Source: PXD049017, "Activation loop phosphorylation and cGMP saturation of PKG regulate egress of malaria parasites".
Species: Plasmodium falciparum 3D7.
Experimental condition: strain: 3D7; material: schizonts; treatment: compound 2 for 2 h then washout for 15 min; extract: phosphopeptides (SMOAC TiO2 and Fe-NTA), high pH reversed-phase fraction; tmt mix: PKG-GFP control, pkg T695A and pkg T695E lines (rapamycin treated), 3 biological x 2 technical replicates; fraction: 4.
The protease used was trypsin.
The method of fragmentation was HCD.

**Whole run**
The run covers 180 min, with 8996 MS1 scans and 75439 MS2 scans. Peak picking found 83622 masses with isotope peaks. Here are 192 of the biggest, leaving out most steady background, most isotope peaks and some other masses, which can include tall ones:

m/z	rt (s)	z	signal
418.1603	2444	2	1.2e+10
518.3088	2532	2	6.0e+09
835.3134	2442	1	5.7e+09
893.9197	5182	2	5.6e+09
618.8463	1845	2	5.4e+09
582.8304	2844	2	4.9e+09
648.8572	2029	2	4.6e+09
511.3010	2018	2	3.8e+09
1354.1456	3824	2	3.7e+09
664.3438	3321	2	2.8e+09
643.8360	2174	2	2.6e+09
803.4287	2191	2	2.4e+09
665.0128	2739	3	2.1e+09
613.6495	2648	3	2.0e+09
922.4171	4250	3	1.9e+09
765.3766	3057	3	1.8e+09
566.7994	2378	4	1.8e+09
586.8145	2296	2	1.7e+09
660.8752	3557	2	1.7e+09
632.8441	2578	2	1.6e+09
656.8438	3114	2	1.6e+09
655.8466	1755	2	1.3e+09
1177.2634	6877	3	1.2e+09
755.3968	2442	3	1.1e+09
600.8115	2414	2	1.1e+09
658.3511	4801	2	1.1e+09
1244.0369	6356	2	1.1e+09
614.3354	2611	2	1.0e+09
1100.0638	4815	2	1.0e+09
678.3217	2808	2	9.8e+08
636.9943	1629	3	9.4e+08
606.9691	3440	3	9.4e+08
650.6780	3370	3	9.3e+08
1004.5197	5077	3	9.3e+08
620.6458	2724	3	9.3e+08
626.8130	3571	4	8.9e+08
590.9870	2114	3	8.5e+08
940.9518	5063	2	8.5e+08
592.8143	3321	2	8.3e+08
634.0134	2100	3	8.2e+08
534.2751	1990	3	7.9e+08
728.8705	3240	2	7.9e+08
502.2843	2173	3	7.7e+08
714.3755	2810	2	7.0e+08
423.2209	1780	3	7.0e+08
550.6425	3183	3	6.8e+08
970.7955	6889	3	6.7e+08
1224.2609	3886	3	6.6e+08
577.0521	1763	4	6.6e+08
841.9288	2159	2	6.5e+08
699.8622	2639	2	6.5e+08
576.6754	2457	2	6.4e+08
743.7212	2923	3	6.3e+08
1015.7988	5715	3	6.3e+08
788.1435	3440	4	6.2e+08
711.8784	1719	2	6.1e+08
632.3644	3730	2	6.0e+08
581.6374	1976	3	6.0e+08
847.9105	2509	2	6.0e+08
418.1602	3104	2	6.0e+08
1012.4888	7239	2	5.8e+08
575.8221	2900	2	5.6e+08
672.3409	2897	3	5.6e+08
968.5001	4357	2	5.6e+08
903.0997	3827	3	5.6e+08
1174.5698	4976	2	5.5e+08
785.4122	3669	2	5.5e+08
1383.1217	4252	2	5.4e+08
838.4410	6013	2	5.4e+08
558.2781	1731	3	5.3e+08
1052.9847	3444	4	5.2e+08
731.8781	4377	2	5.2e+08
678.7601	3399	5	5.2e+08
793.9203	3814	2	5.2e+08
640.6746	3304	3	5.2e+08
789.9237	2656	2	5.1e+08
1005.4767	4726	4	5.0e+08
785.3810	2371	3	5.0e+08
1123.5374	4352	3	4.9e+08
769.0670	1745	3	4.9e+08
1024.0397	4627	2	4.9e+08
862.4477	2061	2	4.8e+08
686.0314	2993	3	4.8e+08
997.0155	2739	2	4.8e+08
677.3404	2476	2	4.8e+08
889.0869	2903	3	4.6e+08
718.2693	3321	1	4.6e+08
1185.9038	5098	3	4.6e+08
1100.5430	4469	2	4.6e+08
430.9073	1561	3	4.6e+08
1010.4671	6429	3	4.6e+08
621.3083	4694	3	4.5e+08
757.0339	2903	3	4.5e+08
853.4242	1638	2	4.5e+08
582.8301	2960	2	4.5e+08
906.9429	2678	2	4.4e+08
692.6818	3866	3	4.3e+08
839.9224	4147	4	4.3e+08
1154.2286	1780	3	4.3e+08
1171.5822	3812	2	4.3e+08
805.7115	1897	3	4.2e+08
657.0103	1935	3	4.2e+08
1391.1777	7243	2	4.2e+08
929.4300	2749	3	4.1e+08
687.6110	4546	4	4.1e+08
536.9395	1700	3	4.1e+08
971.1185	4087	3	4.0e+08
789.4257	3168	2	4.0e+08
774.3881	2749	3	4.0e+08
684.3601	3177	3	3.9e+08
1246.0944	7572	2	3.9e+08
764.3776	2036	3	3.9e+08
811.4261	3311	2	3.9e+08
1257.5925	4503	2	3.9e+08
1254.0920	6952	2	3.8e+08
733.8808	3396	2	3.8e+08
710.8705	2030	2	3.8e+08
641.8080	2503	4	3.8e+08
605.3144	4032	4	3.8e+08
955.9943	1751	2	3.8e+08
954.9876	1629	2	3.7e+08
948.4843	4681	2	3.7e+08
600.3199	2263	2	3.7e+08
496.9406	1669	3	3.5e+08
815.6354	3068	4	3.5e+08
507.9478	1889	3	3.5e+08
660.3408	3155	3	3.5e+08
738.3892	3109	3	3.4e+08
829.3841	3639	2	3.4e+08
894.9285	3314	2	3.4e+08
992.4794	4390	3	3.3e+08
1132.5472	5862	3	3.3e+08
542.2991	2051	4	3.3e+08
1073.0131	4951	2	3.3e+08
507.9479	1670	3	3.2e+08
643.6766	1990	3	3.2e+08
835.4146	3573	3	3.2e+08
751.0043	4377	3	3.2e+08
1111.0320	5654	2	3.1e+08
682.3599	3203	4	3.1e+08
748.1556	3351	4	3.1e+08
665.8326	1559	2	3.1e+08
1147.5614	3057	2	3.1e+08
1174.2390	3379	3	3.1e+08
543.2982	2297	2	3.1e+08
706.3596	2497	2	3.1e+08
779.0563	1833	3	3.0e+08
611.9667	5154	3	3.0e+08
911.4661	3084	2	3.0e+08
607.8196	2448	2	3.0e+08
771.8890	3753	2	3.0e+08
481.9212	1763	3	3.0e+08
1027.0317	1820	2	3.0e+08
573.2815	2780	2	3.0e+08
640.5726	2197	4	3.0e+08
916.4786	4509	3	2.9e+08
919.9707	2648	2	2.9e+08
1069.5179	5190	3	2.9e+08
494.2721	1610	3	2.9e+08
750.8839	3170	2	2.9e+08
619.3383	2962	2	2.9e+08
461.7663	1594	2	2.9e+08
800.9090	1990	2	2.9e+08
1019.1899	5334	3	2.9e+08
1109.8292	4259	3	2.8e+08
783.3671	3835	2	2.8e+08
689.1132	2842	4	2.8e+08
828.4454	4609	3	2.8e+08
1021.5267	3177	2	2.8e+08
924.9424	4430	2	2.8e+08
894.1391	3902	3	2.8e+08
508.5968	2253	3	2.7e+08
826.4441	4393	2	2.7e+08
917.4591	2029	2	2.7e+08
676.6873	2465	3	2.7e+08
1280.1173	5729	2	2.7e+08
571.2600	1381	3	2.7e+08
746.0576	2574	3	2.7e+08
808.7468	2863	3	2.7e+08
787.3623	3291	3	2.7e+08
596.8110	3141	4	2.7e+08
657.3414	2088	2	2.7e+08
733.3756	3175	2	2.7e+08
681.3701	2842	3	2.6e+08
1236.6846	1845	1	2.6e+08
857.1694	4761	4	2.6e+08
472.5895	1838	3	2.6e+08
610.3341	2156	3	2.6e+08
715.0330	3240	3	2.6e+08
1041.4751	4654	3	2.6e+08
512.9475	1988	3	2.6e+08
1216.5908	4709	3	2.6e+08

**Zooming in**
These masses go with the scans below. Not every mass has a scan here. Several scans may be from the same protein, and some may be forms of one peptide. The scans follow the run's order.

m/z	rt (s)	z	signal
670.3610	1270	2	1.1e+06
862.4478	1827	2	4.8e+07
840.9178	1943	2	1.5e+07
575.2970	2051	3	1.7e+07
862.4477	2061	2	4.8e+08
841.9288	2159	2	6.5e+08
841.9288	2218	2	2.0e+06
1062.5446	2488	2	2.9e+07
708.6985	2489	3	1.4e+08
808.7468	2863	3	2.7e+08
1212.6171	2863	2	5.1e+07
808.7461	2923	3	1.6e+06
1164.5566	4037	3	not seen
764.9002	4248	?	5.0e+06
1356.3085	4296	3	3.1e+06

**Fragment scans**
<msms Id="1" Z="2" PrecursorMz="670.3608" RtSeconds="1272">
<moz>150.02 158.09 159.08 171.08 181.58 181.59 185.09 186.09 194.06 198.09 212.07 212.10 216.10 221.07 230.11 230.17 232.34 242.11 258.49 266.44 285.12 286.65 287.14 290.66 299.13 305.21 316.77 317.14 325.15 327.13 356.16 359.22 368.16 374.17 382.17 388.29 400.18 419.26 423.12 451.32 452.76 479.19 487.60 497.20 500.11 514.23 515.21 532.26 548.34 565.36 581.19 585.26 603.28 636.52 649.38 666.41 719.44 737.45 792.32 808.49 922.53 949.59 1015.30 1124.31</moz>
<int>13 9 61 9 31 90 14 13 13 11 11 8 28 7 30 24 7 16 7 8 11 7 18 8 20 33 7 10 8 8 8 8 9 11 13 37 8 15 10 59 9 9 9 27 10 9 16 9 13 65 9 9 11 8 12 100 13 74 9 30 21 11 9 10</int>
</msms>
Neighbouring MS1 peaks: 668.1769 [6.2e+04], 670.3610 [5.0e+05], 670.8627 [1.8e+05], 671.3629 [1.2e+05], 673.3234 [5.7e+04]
Candidate: TGASTNAATNK(tmtpro) [high, 99%]
Protein: Knob-associated histidine-rich protein (PF3D7_0202000, Q9TY99)
Annotated peaks:
mz,ion
158.09,internal NA-CO
159.08,b2
186.09,internal NA
198.09,internal TN-H2O
212.10,b3-H2O
216.10,internal TN
230.11,b3
287.14,internal TNA
299.13,b4-H2O
305.21,intact tag
317.14,b4
374.17,internal ASTN
400.18,b5-H2O
451.32,y1
452.76,y6-H2O^2
514.23,b6-H2O
515.21,b6-NH3
548.34,y2-NH3
565.36,y2
585.26,b7-H2O
603.28,b7
649.38,y3-NH3
666.41,y3
719.44,y4-H2O
737.45,y4
808.49,y5
922.53,y6

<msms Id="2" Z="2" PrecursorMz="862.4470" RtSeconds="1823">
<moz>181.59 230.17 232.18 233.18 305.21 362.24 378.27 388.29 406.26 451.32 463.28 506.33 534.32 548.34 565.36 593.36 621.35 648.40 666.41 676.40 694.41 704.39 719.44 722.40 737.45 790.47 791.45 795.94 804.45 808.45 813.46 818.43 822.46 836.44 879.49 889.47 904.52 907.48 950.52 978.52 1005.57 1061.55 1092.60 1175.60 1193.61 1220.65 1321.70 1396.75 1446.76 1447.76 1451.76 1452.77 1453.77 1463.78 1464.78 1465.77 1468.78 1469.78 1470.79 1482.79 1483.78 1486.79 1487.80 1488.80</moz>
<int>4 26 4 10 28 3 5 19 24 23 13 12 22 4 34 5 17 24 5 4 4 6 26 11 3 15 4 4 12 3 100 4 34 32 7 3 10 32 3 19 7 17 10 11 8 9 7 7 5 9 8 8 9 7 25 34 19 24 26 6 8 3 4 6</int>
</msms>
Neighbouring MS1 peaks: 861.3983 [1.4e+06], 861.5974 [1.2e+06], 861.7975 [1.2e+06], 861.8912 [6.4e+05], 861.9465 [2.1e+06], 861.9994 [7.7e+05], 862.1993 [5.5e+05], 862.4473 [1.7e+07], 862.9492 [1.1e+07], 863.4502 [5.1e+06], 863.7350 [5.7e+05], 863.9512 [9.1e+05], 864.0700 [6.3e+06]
Candidate: (tmtpro)-TGASTNAAT(ph)NK(tmtpro) [high, 99%]
Protein: Knob-associated histidine-rich protein (PF3D7_0202000, Q9TY99)
Annotated peaks:
mz,ion
305.21,intact tag
378.27,a1
406.26,b1
451.32,y1
463.28,b2
506.33,a3
534.32,b3
548.34,y2-NH3
565.36,y2
593.36,a4
621.35,b4
648.40,y3-H3PO4
694.41,a5
704.39,b5-H2O
719.44,y4-H3PO4
722.40,b5
790.47,y5-H3PO4
808.45,a6
813.46,prec-H3PO4^2
818.43,b6-H2O
836.44,b6
879.49,a7
889.47,b7-H2O
904.52,y6-H3PO4
907.48,b7
950.52,a8
978.52,b8
1005.57,y7-H3PO4
1061.55,b9-H3PO4
1092.60,y8-H3PO4
1175.60,b10-H3PO4
1220.65,y10-H3PO4

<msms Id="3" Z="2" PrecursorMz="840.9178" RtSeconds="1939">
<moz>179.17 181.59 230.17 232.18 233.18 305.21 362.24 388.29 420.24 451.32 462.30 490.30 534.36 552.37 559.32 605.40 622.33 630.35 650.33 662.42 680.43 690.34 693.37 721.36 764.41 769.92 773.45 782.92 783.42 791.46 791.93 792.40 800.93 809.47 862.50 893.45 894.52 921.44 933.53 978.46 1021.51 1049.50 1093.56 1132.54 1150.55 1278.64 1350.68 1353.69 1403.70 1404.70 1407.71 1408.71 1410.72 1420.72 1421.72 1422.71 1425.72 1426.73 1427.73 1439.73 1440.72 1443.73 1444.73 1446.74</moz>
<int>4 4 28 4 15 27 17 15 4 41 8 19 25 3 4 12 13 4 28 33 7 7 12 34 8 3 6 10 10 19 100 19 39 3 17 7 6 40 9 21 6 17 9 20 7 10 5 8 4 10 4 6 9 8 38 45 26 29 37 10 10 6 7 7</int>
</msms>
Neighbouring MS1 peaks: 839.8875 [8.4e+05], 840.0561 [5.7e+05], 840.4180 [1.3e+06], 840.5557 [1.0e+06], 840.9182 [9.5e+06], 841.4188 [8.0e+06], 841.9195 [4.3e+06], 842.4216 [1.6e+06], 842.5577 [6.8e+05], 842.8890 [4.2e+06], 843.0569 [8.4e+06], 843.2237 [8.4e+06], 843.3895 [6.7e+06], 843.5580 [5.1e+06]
Candidate: (tmtpro)-GQC(cam)AAEGAT(ph)K(tmtpro) [high, 99%]
Protein: Knob-associated histidine-rich protein (PF3D7_0202000, Q9TY99)
Annotated peaks:
mz,ion
305.21,intact tag
362.24,b1
451.32,y1
462.30,a2
490.30,b2
534.36,y2-H3PO4
605.40,y3-H3PO4
622.33,a3
650.33,b3
662.42,y4-H3PO4
693.37,a4
721.36,b4
764.41,a5
791.46,y5-H3PO4
791.93,prec-H3PO4^2
792.40,b5
862.50,y6-H3PO4
893.45,a6
921.44,b6
933.53,y7-H3PO4
978.46,b7
1021.51,a8
1049.50,b8
1093.56,y8-H3PO4
1132.54,b9-H3PO4

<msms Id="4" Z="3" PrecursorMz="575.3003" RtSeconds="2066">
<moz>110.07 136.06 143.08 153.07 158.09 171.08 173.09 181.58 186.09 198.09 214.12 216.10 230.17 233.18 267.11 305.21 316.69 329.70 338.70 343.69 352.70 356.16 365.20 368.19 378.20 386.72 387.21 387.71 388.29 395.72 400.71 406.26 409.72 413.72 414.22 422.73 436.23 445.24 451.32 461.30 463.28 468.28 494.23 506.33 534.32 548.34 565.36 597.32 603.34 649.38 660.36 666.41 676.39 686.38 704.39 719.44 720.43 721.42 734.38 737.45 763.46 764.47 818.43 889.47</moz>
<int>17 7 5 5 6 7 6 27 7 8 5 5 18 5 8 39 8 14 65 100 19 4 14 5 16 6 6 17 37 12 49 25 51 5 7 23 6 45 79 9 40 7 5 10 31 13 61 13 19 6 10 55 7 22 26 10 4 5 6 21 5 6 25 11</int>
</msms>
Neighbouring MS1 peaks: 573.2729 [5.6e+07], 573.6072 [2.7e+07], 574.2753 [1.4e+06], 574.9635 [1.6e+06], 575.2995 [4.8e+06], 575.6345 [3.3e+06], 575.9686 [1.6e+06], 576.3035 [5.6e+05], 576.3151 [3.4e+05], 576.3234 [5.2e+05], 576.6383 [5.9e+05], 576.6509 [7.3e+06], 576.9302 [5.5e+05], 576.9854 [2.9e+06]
Same neutral mass as scan 2, in a different charge state, but 4 min later. A modification may sit on another residue here, which would move the fragments between the two sites. Recurring here: scan 2's b1, b2, b3, y1 and y2.
Candidate: (tmtpro)-TGAS(ph)TNAATNK(tmtpro) [medium, 80%] or (tmtpro)-TGAST(ph)NAATNK(tmtpro) [very low, 15%]
Protein: Knob-associated histidine-rich protein (PF3D7_0202000, Q9TY99)
Annotated peaks (first sequence):
mz,ion
305.21,intact tag
406.26,b1
451.32,y1
463.28,b2
506.33,a3
534.32,b3
548.34,y2-NH3
565.36,y2
603.34,b4-H3PO4
649.38,y3-NH3
666.41,y3
704.39,b5-H3PO4
719.44,y4-H2O
720.43,y4-NH3
737.45,y4
818.43,b6-H3PO4
889.47,b7-H3PO4

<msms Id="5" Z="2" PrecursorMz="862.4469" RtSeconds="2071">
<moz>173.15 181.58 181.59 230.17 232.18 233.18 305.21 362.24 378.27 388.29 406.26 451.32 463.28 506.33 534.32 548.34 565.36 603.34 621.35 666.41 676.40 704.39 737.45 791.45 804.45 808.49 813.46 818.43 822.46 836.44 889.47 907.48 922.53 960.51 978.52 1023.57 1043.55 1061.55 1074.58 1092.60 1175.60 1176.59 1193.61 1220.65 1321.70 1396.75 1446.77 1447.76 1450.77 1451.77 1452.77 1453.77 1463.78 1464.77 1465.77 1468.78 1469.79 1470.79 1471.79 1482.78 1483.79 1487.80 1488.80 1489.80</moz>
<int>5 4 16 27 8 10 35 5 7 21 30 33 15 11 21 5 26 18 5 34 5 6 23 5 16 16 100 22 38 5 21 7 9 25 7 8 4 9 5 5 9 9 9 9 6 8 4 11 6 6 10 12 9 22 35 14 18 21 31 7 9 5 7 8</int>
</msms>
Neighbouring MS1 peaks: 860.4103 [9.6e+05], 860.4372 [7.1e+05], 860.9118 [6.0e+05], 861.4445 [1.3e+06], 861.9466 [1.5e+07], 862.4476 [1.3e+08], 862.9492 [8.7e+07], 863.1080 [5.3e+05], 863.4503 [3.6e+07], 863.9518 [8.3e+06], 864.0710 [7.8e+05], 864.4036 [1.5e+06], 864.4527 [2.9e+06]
The same precursor as scan 2, but 4 min later. A modification may sit on another residue here, which would move the fragments between the two sites. Shared peaks include scan 2's b1, b2, b3, y1 and y2.
Candidate: (tmtpro)-TGAS(ph)TNAATNK(tmtpro) [low, 60%] or (tmtpro)-TGAST(ph)NAATNK(tmtpro) [low, 40%]
Protein: Knob-associated histidine-rich protein (PF3D7_0202000, Q9TY99)
Annotated peaks (first sequence):
mz,ion
305.21,intact tag
378.27,a1
406.26,b1
451.32,y1
463.28,b2
506.33,a3
534.32,b3
548.34,y2-NH3
565.36,y2
603.34,b4-H3PO4
666.41,y3
704.39,b5-H3PO4
737.45,y4
808.49,y5
813.46,prec-H3PO4^2
818.43,b6-H3PO4
889.47,b7-H3PO4
922.53,y6
960.51,b8-H3PO4
1023.57,y7
1061.55,b9-H3PO4
1092.60,y8-H3PO4
1175.60,b10-H3PO4
1220.65,y10-H3PO4

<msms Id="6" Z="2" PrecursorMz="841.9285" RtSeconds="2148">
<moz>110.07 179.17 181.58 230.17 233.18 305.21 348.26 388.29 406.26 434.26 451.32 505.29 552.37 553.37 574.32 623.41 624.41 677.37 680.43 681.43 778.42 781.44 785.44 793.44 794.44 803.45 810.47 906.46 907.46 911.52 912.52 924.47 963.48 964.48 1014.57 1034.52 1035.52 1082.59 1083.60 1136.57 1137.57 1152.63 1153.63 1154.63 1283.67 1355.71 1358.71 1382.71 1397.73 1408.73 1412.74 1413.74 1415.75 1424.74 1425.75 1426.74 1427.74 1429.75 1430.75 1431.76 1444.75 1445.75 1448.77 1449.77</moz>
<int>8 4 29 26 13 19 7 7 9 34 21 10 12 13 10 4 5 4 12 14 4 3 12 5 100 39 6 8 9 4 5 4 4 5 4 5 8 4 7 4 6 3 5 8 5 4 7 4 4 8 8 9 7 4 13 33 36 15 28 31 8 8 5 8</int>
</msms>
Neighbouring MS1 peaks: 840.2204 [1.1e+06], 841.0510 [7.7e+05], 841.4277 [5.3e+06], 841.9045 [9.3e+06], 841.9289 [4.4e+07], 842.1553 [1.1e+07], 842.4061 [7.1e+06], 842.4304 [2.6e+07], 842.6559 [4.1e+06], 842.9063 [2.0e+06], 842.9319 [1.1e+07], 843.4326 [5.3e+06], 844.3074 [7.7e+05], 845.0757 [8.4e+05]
Candidate: (tmtpro)-EAS(ph)TTEGATK(tmtpro) [medium, 70%] or (tmtpro)-EAST(ph)TEGATK(tmtpro) [very low, 10%] or (tmtpro)-EASTT(ph)EGATK(tmtpro) [very low, 5%]
Protein: Knob-associated histidine-rich protein (PF3D7_0202000, Q9TY99)
Annotated peaks (first sequence):
mz,ion
305.21,intact tag
406.26,a1
434.26,b1
451.32,y1
505.29,b2
552.37,y2
574.32,b3-H3PO4
623.41,y3
680.43,y4

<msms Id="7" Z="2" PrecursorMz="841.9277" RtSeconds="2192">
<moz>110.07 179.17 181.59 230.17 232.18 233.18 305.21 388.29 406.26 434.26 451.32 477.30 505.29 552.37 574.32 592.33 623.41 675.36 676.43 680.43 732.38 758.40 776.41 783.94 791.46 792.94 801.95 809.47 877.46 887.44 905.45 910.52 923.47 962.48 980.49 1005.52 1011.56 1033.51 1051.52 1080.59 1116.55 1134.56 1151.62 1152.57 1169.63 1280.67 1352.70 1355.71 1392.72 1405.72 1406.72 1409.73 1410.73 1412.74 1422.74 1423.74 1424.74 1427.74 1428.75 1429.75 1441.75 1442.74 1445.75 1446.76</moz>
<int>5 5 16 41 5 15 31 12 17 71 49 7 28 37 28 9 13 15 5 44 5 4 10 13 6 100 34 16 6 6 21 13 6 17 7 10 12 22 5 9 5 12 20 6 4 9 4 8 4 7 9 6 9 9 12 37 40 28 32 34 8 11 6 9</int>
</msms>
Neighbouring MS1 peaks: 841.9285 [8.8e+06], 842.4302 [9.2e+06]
Candidate: (tmtpro)-EAS(ph)TTEGATK(tmtpro) [low, 60%] or (tmtpro)-EAST(ph)TEGATK(tmtpro) [very low, 35%]
Protein: Knob-associated histidine-rich protein (PF3D7_0202000, Q9TY99)
Annotated peaks (first sequence):
mz,ion
305.21,intact tag
406.26,a1
434.26,b1
451.32,y1
477.30,a2
505.29,b2
552.37,y2
574.32,b3-H3PO4
623.41,y3
675.36,b4-H3PO4
680.43,y4
776.41,b5-H3PO4
791.46,y5-H2O
792.94,prec-H3PO4^2
809.47,y5
905.45,b6-H3PO4
910.52,y6
962.48,b7-H3PO4
1011.56,y7
1033.51,b8-H3PO4
1080.59,y8-H3PO4
1134.56,b9-H3PO4
1151.62,y9-H3PO4

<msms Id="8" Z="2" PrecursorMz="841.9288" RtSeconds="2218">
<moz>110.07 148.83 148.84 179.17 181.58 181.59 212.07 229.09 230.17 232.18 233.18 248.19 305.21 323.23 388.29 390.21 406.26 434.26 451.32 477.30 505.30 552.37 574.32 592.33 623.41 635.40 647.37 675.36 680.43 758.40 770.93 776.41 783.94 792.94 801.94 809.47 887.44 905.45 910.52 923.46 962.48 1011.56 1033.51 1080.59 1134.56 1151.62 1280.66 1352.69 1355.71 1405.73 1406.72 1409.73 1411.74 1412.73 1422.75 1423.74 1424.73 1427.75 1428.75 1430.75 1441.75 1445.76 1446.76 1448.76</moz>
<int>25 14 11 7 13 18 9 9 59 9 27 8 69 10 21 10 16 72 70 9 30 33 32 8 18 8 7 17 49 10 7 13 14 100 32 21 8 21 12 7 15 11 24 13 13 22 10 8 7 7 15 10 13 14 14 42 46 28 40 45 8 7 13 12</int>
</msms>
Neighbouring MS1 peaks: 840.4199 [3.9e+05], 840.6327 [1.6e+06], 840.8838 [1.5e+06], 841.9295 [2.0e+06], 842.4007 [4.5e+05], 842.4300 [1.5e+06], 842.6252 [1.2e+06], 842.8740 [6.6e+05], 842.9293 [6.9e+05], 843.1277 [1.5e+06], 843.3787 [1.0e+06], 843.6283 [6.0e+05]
Candidate: (tmtpro)-EAS(ph)TTEGATK(tmtpro) [low, 55%] or (tmtpro)-EAST(ph)TEGATK(tmtpro) [low, 40%]
Protein: Knob-associated histidine-rich protein (PF3D7_0202000, Q9TY99)
Annotated peaks (first sequence):
mz,ion
305.21,intact tag
406.26,a1
434.26,b1
451.32,y1
477.30,a2
505.30,b2
552.37,y2
574.32,b3-H3PO4
623.41,y3
675.36,b4-H3PO4
680.43,y4
776.41,b5-H3PO4
792.94,prec-H3PO4^2
809.47,y5
905.45,b6-H3PO4
910.52,y6
962.48,b7-H3PO4
1011.56,y7
1033.51,b8-H3PO4
1080.59,y8-H3PO4
1134.56,b9-H3PO4
1151.62,y9-H3PO4

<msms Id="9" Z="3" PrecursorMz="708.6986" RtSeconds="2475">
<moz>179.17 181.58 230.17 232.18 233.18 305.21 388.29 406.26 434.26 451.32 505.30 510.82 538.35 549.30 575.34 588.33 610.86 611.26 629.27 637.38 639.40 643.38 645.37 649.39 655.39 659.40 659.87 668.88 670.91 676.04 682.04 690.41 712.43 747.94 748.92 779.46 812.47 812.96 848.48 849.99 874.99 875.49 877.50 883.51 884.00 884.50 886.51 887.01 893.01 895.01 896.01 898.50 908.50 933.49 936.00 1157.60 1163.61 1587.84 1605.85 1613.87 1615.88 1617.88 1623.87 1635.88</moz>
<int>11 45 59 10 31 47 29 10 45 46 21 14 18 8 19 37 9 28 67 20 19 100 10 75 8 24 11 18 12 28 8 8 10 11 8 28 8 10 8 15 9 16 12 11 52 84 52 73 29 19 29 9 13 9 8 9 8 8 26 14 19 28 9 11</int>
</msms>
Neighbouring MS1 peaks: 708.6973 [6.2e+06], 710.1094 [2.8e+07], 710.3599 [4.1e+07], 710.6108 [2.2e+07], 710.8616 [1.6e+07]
Candidate: (tmtpro)-EAT(ph)K(tmtpro)EAS(ph)TSK(tmtpro) [high, 98%]
Protein: Knob-associated histidine-rich protein (PF3D7_0202000, Q9TY99)
Annotated peaks:
mz,ion
305.21,intact tag
406.26,a1
434.26,b1
451.32,y1
505.30,b2
510.82,b4-H3PO4^2
538.35,y2
575.34,b5-H3PO4^2
588.33,b3-H3PO4
610.86,b6-H3PO4^2
639.40,y3
670.91,y7-H3PO4^2
676.04,prec-H3PO4^3
779.46,y5-H3PO4
908.50,y6-H3PO4

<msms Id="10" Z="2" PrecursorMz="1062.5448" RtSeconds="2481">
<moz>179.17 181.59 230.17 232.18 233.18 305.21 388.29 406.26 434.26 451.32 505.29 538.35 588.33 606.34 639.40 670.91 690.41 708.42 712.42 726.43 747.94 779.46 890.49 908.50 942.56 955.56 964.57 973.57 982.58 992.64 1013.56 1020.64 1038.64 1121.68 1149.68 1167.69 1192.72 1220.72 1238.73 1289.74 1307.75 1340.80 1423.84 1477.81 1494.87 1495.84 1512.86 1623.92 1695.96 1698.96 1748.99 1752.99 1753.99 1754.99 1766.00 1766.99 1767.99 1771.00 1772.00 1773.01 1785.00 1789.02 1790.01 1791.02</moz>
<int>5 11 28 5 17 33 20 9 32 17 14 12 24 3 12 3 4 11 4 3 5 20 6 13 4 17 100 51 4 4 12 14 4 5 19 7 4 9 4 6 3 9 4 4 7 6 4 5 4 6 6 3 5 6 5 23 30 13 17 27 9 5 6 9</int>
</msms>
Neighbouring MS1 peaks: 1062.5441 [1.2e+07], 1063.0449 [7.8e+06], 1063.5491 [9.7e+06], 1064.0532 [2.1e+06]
The same neutral mass as scan 9, in a different charge state and at about the same time. Shared peaks include scan 9's b1, b2, y1, y2 and y3.
Candidate: (tmtpro)-EAT(ph)K(tmtpro)EAS(ph)TSK(tmtpro) [fairly high, 90%] or (tmtpro)-EAT(ph)K(tmtpro)EAST(ph)SK(tmtpro) [very low, 10%]
Protein: Knob-associated histidine-rich protein (PF3D7_0202000, Q9TY99)
Annotated peaks (first sequence):
mz,ion
305.21,intact tag
406.26,a1
434.26,b1
451.32,y1
505.29,b2
538.35,y2
588.33,b3-H3PO4
639.40,y3
670.91,y7-H3PO4^2
708.42,y4-H3PO4
779.46,y5-H3PO4
908.50,y6-H3PO4
1013.56,prec-H3PO4^2
1020.64,b4-H3PO4
1149.68,b5-H3PO4
1220.72,b6-H3PO4
1340.80,y7-H3PO4

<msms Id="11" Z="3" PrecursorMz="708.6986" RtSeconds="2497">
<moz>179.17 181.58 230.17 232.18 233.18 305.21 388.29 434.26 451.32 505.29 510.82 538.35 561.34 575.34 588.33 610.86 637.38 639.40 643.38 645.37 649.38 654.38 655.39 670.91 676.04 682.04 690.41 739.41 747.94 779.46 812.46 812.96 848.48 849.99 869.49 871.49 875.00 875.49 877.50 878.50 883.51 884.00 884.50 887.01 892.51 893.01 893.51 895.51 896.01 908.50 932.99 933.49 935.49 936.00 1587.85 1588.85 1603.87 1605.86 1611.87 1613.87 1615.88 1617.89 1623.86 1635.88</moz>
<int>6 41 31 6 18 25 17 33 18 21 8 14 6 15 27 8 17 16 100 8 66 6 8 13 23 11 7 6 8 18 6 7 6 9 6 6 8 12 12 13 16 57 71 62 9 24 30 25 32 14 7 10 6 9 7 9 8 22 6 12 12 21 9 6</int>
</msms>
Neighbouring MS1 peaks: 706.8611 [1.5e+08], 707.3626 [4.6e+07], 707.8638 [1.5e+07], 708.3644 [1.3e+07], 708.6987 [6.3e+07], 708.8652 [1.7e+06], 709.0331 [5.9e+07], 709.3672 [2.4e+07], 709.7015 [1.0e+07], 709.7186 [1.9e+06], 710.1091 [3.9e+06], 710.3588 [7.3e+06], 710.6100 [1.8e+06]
Same precursor as scan 9 and at about the same time. Shared peaks include scan 9's b1, b2, y1, y2 and y3.
Candidate: (tmtpro)-EAT(ph)K(tmtpro)EAS(ph)TSK(tmtpro) [fairly high, 95%]
Protein: Knob-associated histidine-rich protein (PF3D7_0202000, Q9TY99)
Annotated peaks:
mz,ion
305.21,intact tag
434.26,b1
451.32,y1
505.29,b2
510.82,b4-H3PO4^2
538.35,y2
575.34,b5-H3PO4^2
588.33,b3-H3PO4
610.86,b6-H3PO4^2
639.40,y3
670.91,y7-H3PO4^2
676.04,prec-H3PO4^3
779.46,y5-H3PO4
908.50,y6-H3PO4

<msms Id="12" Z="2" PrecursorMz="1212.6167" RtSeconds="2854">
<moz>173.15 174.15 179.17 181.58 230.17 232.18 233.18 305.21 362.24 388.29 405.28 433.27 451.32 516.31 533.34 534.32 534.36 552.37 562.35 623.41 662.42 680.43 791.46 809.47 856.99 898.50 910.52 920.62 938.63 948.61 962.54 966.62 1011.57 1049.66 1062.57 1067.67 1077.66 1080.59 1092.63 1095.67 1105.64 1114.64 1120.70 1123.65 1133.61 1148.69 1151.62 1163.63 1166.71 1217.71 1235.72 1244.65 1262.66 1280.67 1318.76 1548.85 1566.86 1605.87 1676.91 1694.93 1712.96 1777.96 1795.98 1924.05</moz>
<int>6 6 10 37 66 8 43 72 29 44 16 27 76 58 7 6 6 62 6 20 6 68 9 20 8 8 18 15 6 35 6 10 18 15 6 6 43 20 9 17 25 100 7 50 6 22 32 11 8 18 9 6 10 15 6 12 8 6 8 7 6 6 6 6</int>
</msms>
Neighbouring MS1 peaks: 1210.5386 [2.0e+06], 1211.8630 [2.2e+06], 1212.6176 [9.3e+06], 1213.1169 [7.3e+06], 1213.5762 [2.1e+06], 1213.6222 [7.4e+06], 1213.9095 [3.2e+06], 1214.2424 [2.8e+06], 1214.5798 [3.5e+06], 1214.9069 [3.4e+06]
Candidate: (tmtpro)-GAT(ph)K(tmtpro)EAS(ph)TTEGATK(tmtpro) [fairly high, 90%] or (tmtpro)-GAT(ph)K(tmtpro)EAST(ph)TEGATK(tmtpro) [very low, 10%]
Protein: Knob-associated histidine-rich protein (PF3D7_0202000, Q9TY99)
Annotated peaks (first sequence):
mz,ion
305.21,intact tag
362.24,b1
405.28,a2
433.27,b2
451.32,y1
516.31,b3-H3PO4
534.36,y2-H2O
552.37,y2
562.35,internal K(tmtpro)E
623.41,y3
662.42,y4-H2O
680.43,y4
791.46,y5-H2O
809.47,y5
856.99,y11-H3PO4^2
910.52,y6
948.61,b4-H3PO4
1011.57,y7
1077.66,b5-H3PO4
1080.59,y8-H3PO4
1148.69,b6-H3PO4
1151.62,y9-H3PO4
1163.63,prec-H3PO4^2
1280.67,y10-H3PO4
1712.96,y11-H3PO4

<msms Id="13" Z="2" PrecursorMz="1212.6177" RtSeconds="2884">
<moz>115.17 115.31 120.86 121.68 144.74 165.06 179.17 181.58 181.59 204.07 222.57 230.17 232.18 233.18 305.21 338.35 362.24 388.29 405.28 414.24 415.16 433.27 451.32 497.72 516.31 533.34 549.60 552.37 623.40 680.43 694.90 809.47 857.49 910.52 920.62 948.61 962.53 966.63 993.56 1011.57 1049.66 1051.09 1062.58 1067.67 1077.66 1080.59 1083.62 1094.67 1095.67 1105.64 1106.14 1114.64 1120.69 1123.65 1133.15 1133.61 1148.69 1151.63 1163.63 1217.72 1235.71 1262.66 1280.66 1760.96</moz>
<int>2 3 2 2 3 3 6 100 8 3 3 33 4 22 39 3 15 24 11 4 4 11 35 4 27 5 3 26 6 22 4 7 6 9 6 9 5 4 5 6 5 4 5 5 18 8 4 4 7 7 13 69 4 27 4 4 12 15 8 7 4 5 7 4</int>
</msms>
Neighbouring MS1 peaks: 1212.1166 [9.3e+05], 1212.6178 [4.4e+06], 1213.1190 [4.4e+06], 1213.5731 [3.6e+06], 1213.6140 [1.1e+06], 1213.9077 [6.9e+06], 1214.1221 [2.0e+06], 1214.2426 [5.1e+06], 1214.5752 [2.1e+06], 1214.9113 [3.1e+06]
Same precursor as scan 12 and at about the same time. Shared peaks include scan 12's b2, y1, y2, y3, y4, y5, y6 and y7.
Candidate: (tmtpro)-GAT(ph)K(tmtpro)EAS(ph)TTEGATK(tmtpro) [medium, 70%] or (tmtpro)-GAT(ph)K(tmtpro)EAST(ph)TEGATK(tmtpro) [very low, 30%]
Protein: Knob-associated histidine-rich protein (PF3D7_0202000, Q9TY99)
Annotated peaks (first sequence):
mz,ion
305.21,intact tag
362.24,b1
405.28,a2
433.27,b2
451.32,y1
516.31,b3-H3PO4
552.37,y2
623.40,y3
680.43,y4
809.47,y5
910.52,y6
948.61,b4-H3PO4
993.56,y7-H2O
1011.57,y7
1077.66,b5-H3PO4
1080.59,y8-H3PO4
1148.69,b6-H3PO4
1151.63,y9-H3PO4
1163.63,prec-H3PO4^2
1280.66,y10-H3PO4

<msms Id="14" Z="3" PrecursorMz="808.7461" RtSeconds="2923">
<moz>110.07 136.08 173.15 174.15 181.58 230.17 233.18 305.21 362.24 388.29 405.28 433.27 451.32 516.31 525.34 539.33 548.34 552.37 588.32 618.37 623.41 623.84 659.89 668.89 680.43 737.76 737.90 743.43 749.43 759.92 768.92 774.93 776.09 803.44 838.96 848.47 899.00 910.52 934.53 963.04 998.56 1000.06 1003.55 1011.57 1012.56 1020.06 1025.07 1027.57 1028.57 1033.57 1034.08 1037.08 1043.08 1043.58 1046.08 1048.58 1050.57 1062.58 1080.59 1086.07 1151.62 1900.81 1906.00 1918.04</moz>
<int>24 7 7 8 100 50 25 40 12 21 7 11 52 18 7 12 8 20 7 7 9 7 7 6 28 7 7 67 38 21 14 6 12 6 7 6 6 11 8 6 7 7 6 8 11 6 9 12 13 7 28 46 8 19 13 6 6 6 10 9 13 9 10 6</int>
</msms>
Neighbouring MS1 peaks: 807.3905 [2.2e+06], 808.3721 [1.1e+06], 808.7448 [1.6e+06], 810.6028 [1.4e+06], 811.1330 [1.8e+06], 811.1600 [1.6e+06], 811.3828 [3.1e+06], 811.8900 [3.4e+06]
Same neutral mass as scan 12, at another charge. Shared peaks include scan 12's b1, b2, y1, y2, y3, y4, y6 and y7.
Candidate: (tmtpro)-GAT(ph)K(tmtpro)EAS(ph)TTEGATK(tmtpro) [low, 50%] or (tmtpro)-GAT(ph)K(tmtpro)EAST(ph)TEGATK(tmtpro) [very low, 35%] or (tmtpro)-GAT(ph)K(tmtpro)EASTT(ph)EGATK(tmtpro) [very low, 15%]
Protein: Knob-associated histidine-rich protein (PF3D7_0202000, Q9TY99)
Annotated peaks (first sequence):
mz,ion
305.21,intact tag
362.24,b1
405.28,a2
433.27,b2
451.32,y1
516.31,b3-H3PO4
539.33,b5-H3PO4^2
552.37,y2
588.32,b5^2
623.41,y3
623.84,b6^2
680.43,y4
776.09,prec-H3PO4^3
910.52,y6
1011.57,y7
1028.57,b4-H2O
1080.59,y8-H3PO4
1151.62,y9-H3PO4

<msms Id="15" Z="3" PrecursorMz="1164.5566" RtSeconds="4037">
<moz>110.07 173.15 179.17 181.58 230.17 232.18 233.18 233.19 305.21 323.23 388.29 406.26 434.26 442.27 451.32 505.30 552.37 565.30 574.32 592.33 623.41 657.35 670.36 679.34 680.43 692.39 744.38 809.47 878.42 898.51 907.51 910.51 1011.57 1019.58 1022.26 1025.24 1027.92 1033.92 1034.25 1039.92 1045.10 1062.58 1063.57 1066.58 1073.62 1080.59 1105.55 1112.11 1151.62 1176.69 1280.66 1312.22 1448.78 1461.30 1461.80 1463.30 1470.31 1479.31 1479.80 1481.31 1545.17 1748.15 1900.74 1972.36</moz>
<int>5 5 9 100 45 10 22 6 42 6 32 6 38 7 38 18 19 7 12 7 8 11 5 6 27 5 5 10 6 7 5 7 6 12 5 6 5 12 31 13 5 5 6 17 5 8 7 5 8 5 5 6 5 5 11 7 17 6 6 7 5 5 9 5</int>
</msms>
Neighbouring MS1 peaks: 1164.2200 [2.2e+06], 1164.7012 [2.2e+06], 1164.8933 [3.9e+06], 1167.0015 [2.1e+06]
Candidate: (tmtpro)-EAST(ph)S(ph)K(tmtpro)GAT(ph)K(tmtpro)EAS(ph)TTEGATK(tmtpro) [low, 50%] or (tmtpro)-EAS(ph)T(ph)S(ph)K(tmtpro)GATK(tmtpro)EAS(ph)TTEGATK(tmtpro) [very low, 35%] or (tmtpro)-EAS(ph)TS(ph)K(tmtpro)GAT(ph)K(tmtpro)EAS(ph)TTEGATK(tmtpro) [very low, 5%]
Protein: Knob-associated histidine-rich protein (PF3D7_0202000, Q9TY99)
Annotated peaks (first sequence):
mz,ion
305.21,intact tag
406.26,a1
434.26,b1
451.32,y1
505.30,b2
552.37,y2
574.32,b3-H2O
592.33,b3
623.41,y3
680.43,y4
809.47,y5
910.51,y6
1011.57,y7
1080.59,y8-H3PO4
1151.62,y9-H3PO4
1280.66,y10-H3PO4

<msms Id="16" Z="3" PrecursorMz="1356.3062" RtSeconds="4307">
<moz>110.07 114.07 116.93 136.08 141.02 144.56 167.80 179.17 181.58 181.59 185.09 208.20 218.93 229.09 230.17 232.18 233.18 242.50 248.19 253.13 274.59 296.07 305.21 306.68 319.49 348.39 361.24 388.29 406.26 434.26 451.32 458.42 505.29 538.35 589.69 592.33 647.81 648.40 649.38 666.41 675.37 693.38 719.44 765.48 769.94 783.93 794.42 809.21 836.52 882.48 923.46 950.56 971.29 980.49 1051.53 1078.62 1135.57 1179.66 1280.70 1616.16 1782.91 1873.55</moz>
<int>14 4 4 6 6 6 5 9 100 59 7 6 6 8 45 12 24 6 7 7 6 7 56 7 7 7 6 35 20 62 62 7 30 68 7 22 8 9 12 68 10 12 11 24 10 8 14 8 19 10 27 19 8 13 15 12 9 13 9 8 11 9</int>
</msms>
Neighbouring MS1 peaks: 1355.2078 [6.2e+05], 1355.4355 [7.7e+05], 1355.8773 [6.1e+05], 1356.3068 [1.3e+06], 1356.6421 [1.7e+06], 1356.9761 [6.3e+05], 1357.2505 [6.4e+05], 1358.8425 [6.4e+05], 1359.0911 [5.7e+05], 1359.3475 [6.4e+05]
Candidate: (tmtpro)-EASTTEGAT(ph)K(tmtpro)GAS(ph)TTAGS(ph)TTGATTGANAVQSK(tmtpro) [very low, 20%] or (tmtpro)-EASTTEGAT(ph)K(tmtpro)GAS(ph)TTAGSTT(ph)GATTGANAVQSK(tmtpro) [very low, 10%] or (tmtpro)-EASTTEGAT(ph)K(tmtpro)GAS(ph)T(ph)TAGSTTGATTGANAVQSK(tmtpro) [very low, 10%] or (tmtpro)-EASTTEGAT(ph)K(tmtpro)GAS(ph)TTAGST(ph)TGATTGANAVQSK(tmtpro) [very low, 10%] or something unlisted [low, 50%]
Protein: Knob-associated histidine-rich protein (PF3D7_0202000, Q9TY99), if the peptide is right
Annotated peaks (first sequence):
mz,ion
305.21,intact tag
406.26,a1
434.26,b1
451.32,y1
505.29,b2
538.35,y2
592.33,b3
648.40,y3-H2O
649.38,y3-NH3
666.41,y3
675.37,b4-H2O
693.38,b4
765.48,y4
783.93,b10-H3PO4^2
794.42,b5
836.52,y5
923.46,b6
950.56,y6
980.49,b7
1051.53,b8
1078.62,y8
1179.66,y9
1280.70,y10

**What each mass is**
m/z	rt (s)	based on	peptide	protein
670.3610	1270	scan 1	TGASTNAATNK(tmtpro)	Knob-associated histidine-rich protein (Q9TY99)
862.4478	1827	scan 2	(tmtpro)-TGASTNAAT(ph)NK(tmtpro)	Knob-associated histidine-rich protein (Q9TY99)
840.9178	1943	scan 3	(tmtpro)-GQC(cam)AAEGAT(ph)K(tmtpro)	Knob-associated histidine-rich protein (Q9TY99)
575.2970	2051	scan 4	(tmtpro)-TGAS(ph)TNAATNK(tmtpro) (site uncertain)	Knob-associated histidine-rich protein (Q9TY99)
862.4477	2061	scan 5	(tmtpro)-TGAS(ph)TNAATNK(tmtpro) (site uncertain)	Knob-associated histidine-rich protein (Q9TY99)
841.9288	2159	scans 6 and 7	(tmtpro)-EAS(ph)TTEGATK(tmtpro) (site uncertain)	Knob-associated histidine-rich protein (Q9TY99)
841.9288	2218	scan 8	(tmtpro)-EAS(ph)TTEGATK(tmtpro) (site uncertain)	Knob-associated histidine-rich protein (Q9TY99)
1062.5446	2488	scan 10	(tmtpro)-EAT(ph)K(tmtpro)EAS(ph)TSK(tmtpro) (site uncertain)	Knob-associated histidine-rich protein (Q9TY99)
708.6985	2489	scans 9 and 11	(tmtpro)-EAT(ph)K(tmtpro)EAS(ph)TSK(tmtpro)	Knob-associated histidine-rich protein (Q9TY99)
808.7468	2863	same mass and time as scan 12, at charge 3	(tmtpro)-GAT(ph)K(tmtpro)EAS(ph)TTEGATK(tmtpro) (site uncertain)	Knob-associated histidine-rich protein (Q9TY99)
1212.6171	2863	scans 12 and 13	(tmtpro)-GAT(ph)K(tmtpro)EAS(ph)TTEGATK(tmtpro) (site uncertain)	Knob-associated histidine-rich protein (Q9TY99)
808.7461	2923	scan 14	(tmtpro)-GAT(ph)K(tmtpro)EAS(ph)TTEGATK(tmtpro) (site uncertain)	Knob-associated histidine-rich protein (Q9TY99)
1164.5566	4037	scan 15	(tmtpro)-EAST(ph)S(ph)K(tmtpro)GAT(ph)K(tmtpro)EAS(ph)TTEGATK(tmtpro) (site uncertain)	Knob-associated histidine-rich protein (Q9TY99)
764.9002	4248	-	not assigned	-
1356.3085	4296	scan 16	(tmtpro)-EASTTEGAT(ph)K(tmtpro)GAS(ph)TTAGS(ph)TTGATTGANAVQSK(tmtpro) (only a guess)	Knob-associated histidine-rich protein (Q9TY99), if the peptide is right

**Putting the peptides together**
- Scans 1, 2, 3, 4, 5, 6, 7, 8, 9, 10, 11, 12, 13, 14 and 15: 6 peptides of Knob-associated histidine-rich protein (PF3D7_0202000, Q9TY99). These scans cover residues 521-541, 552-561 and 576-595 of its 654 residues. Scan 16 may belong here too.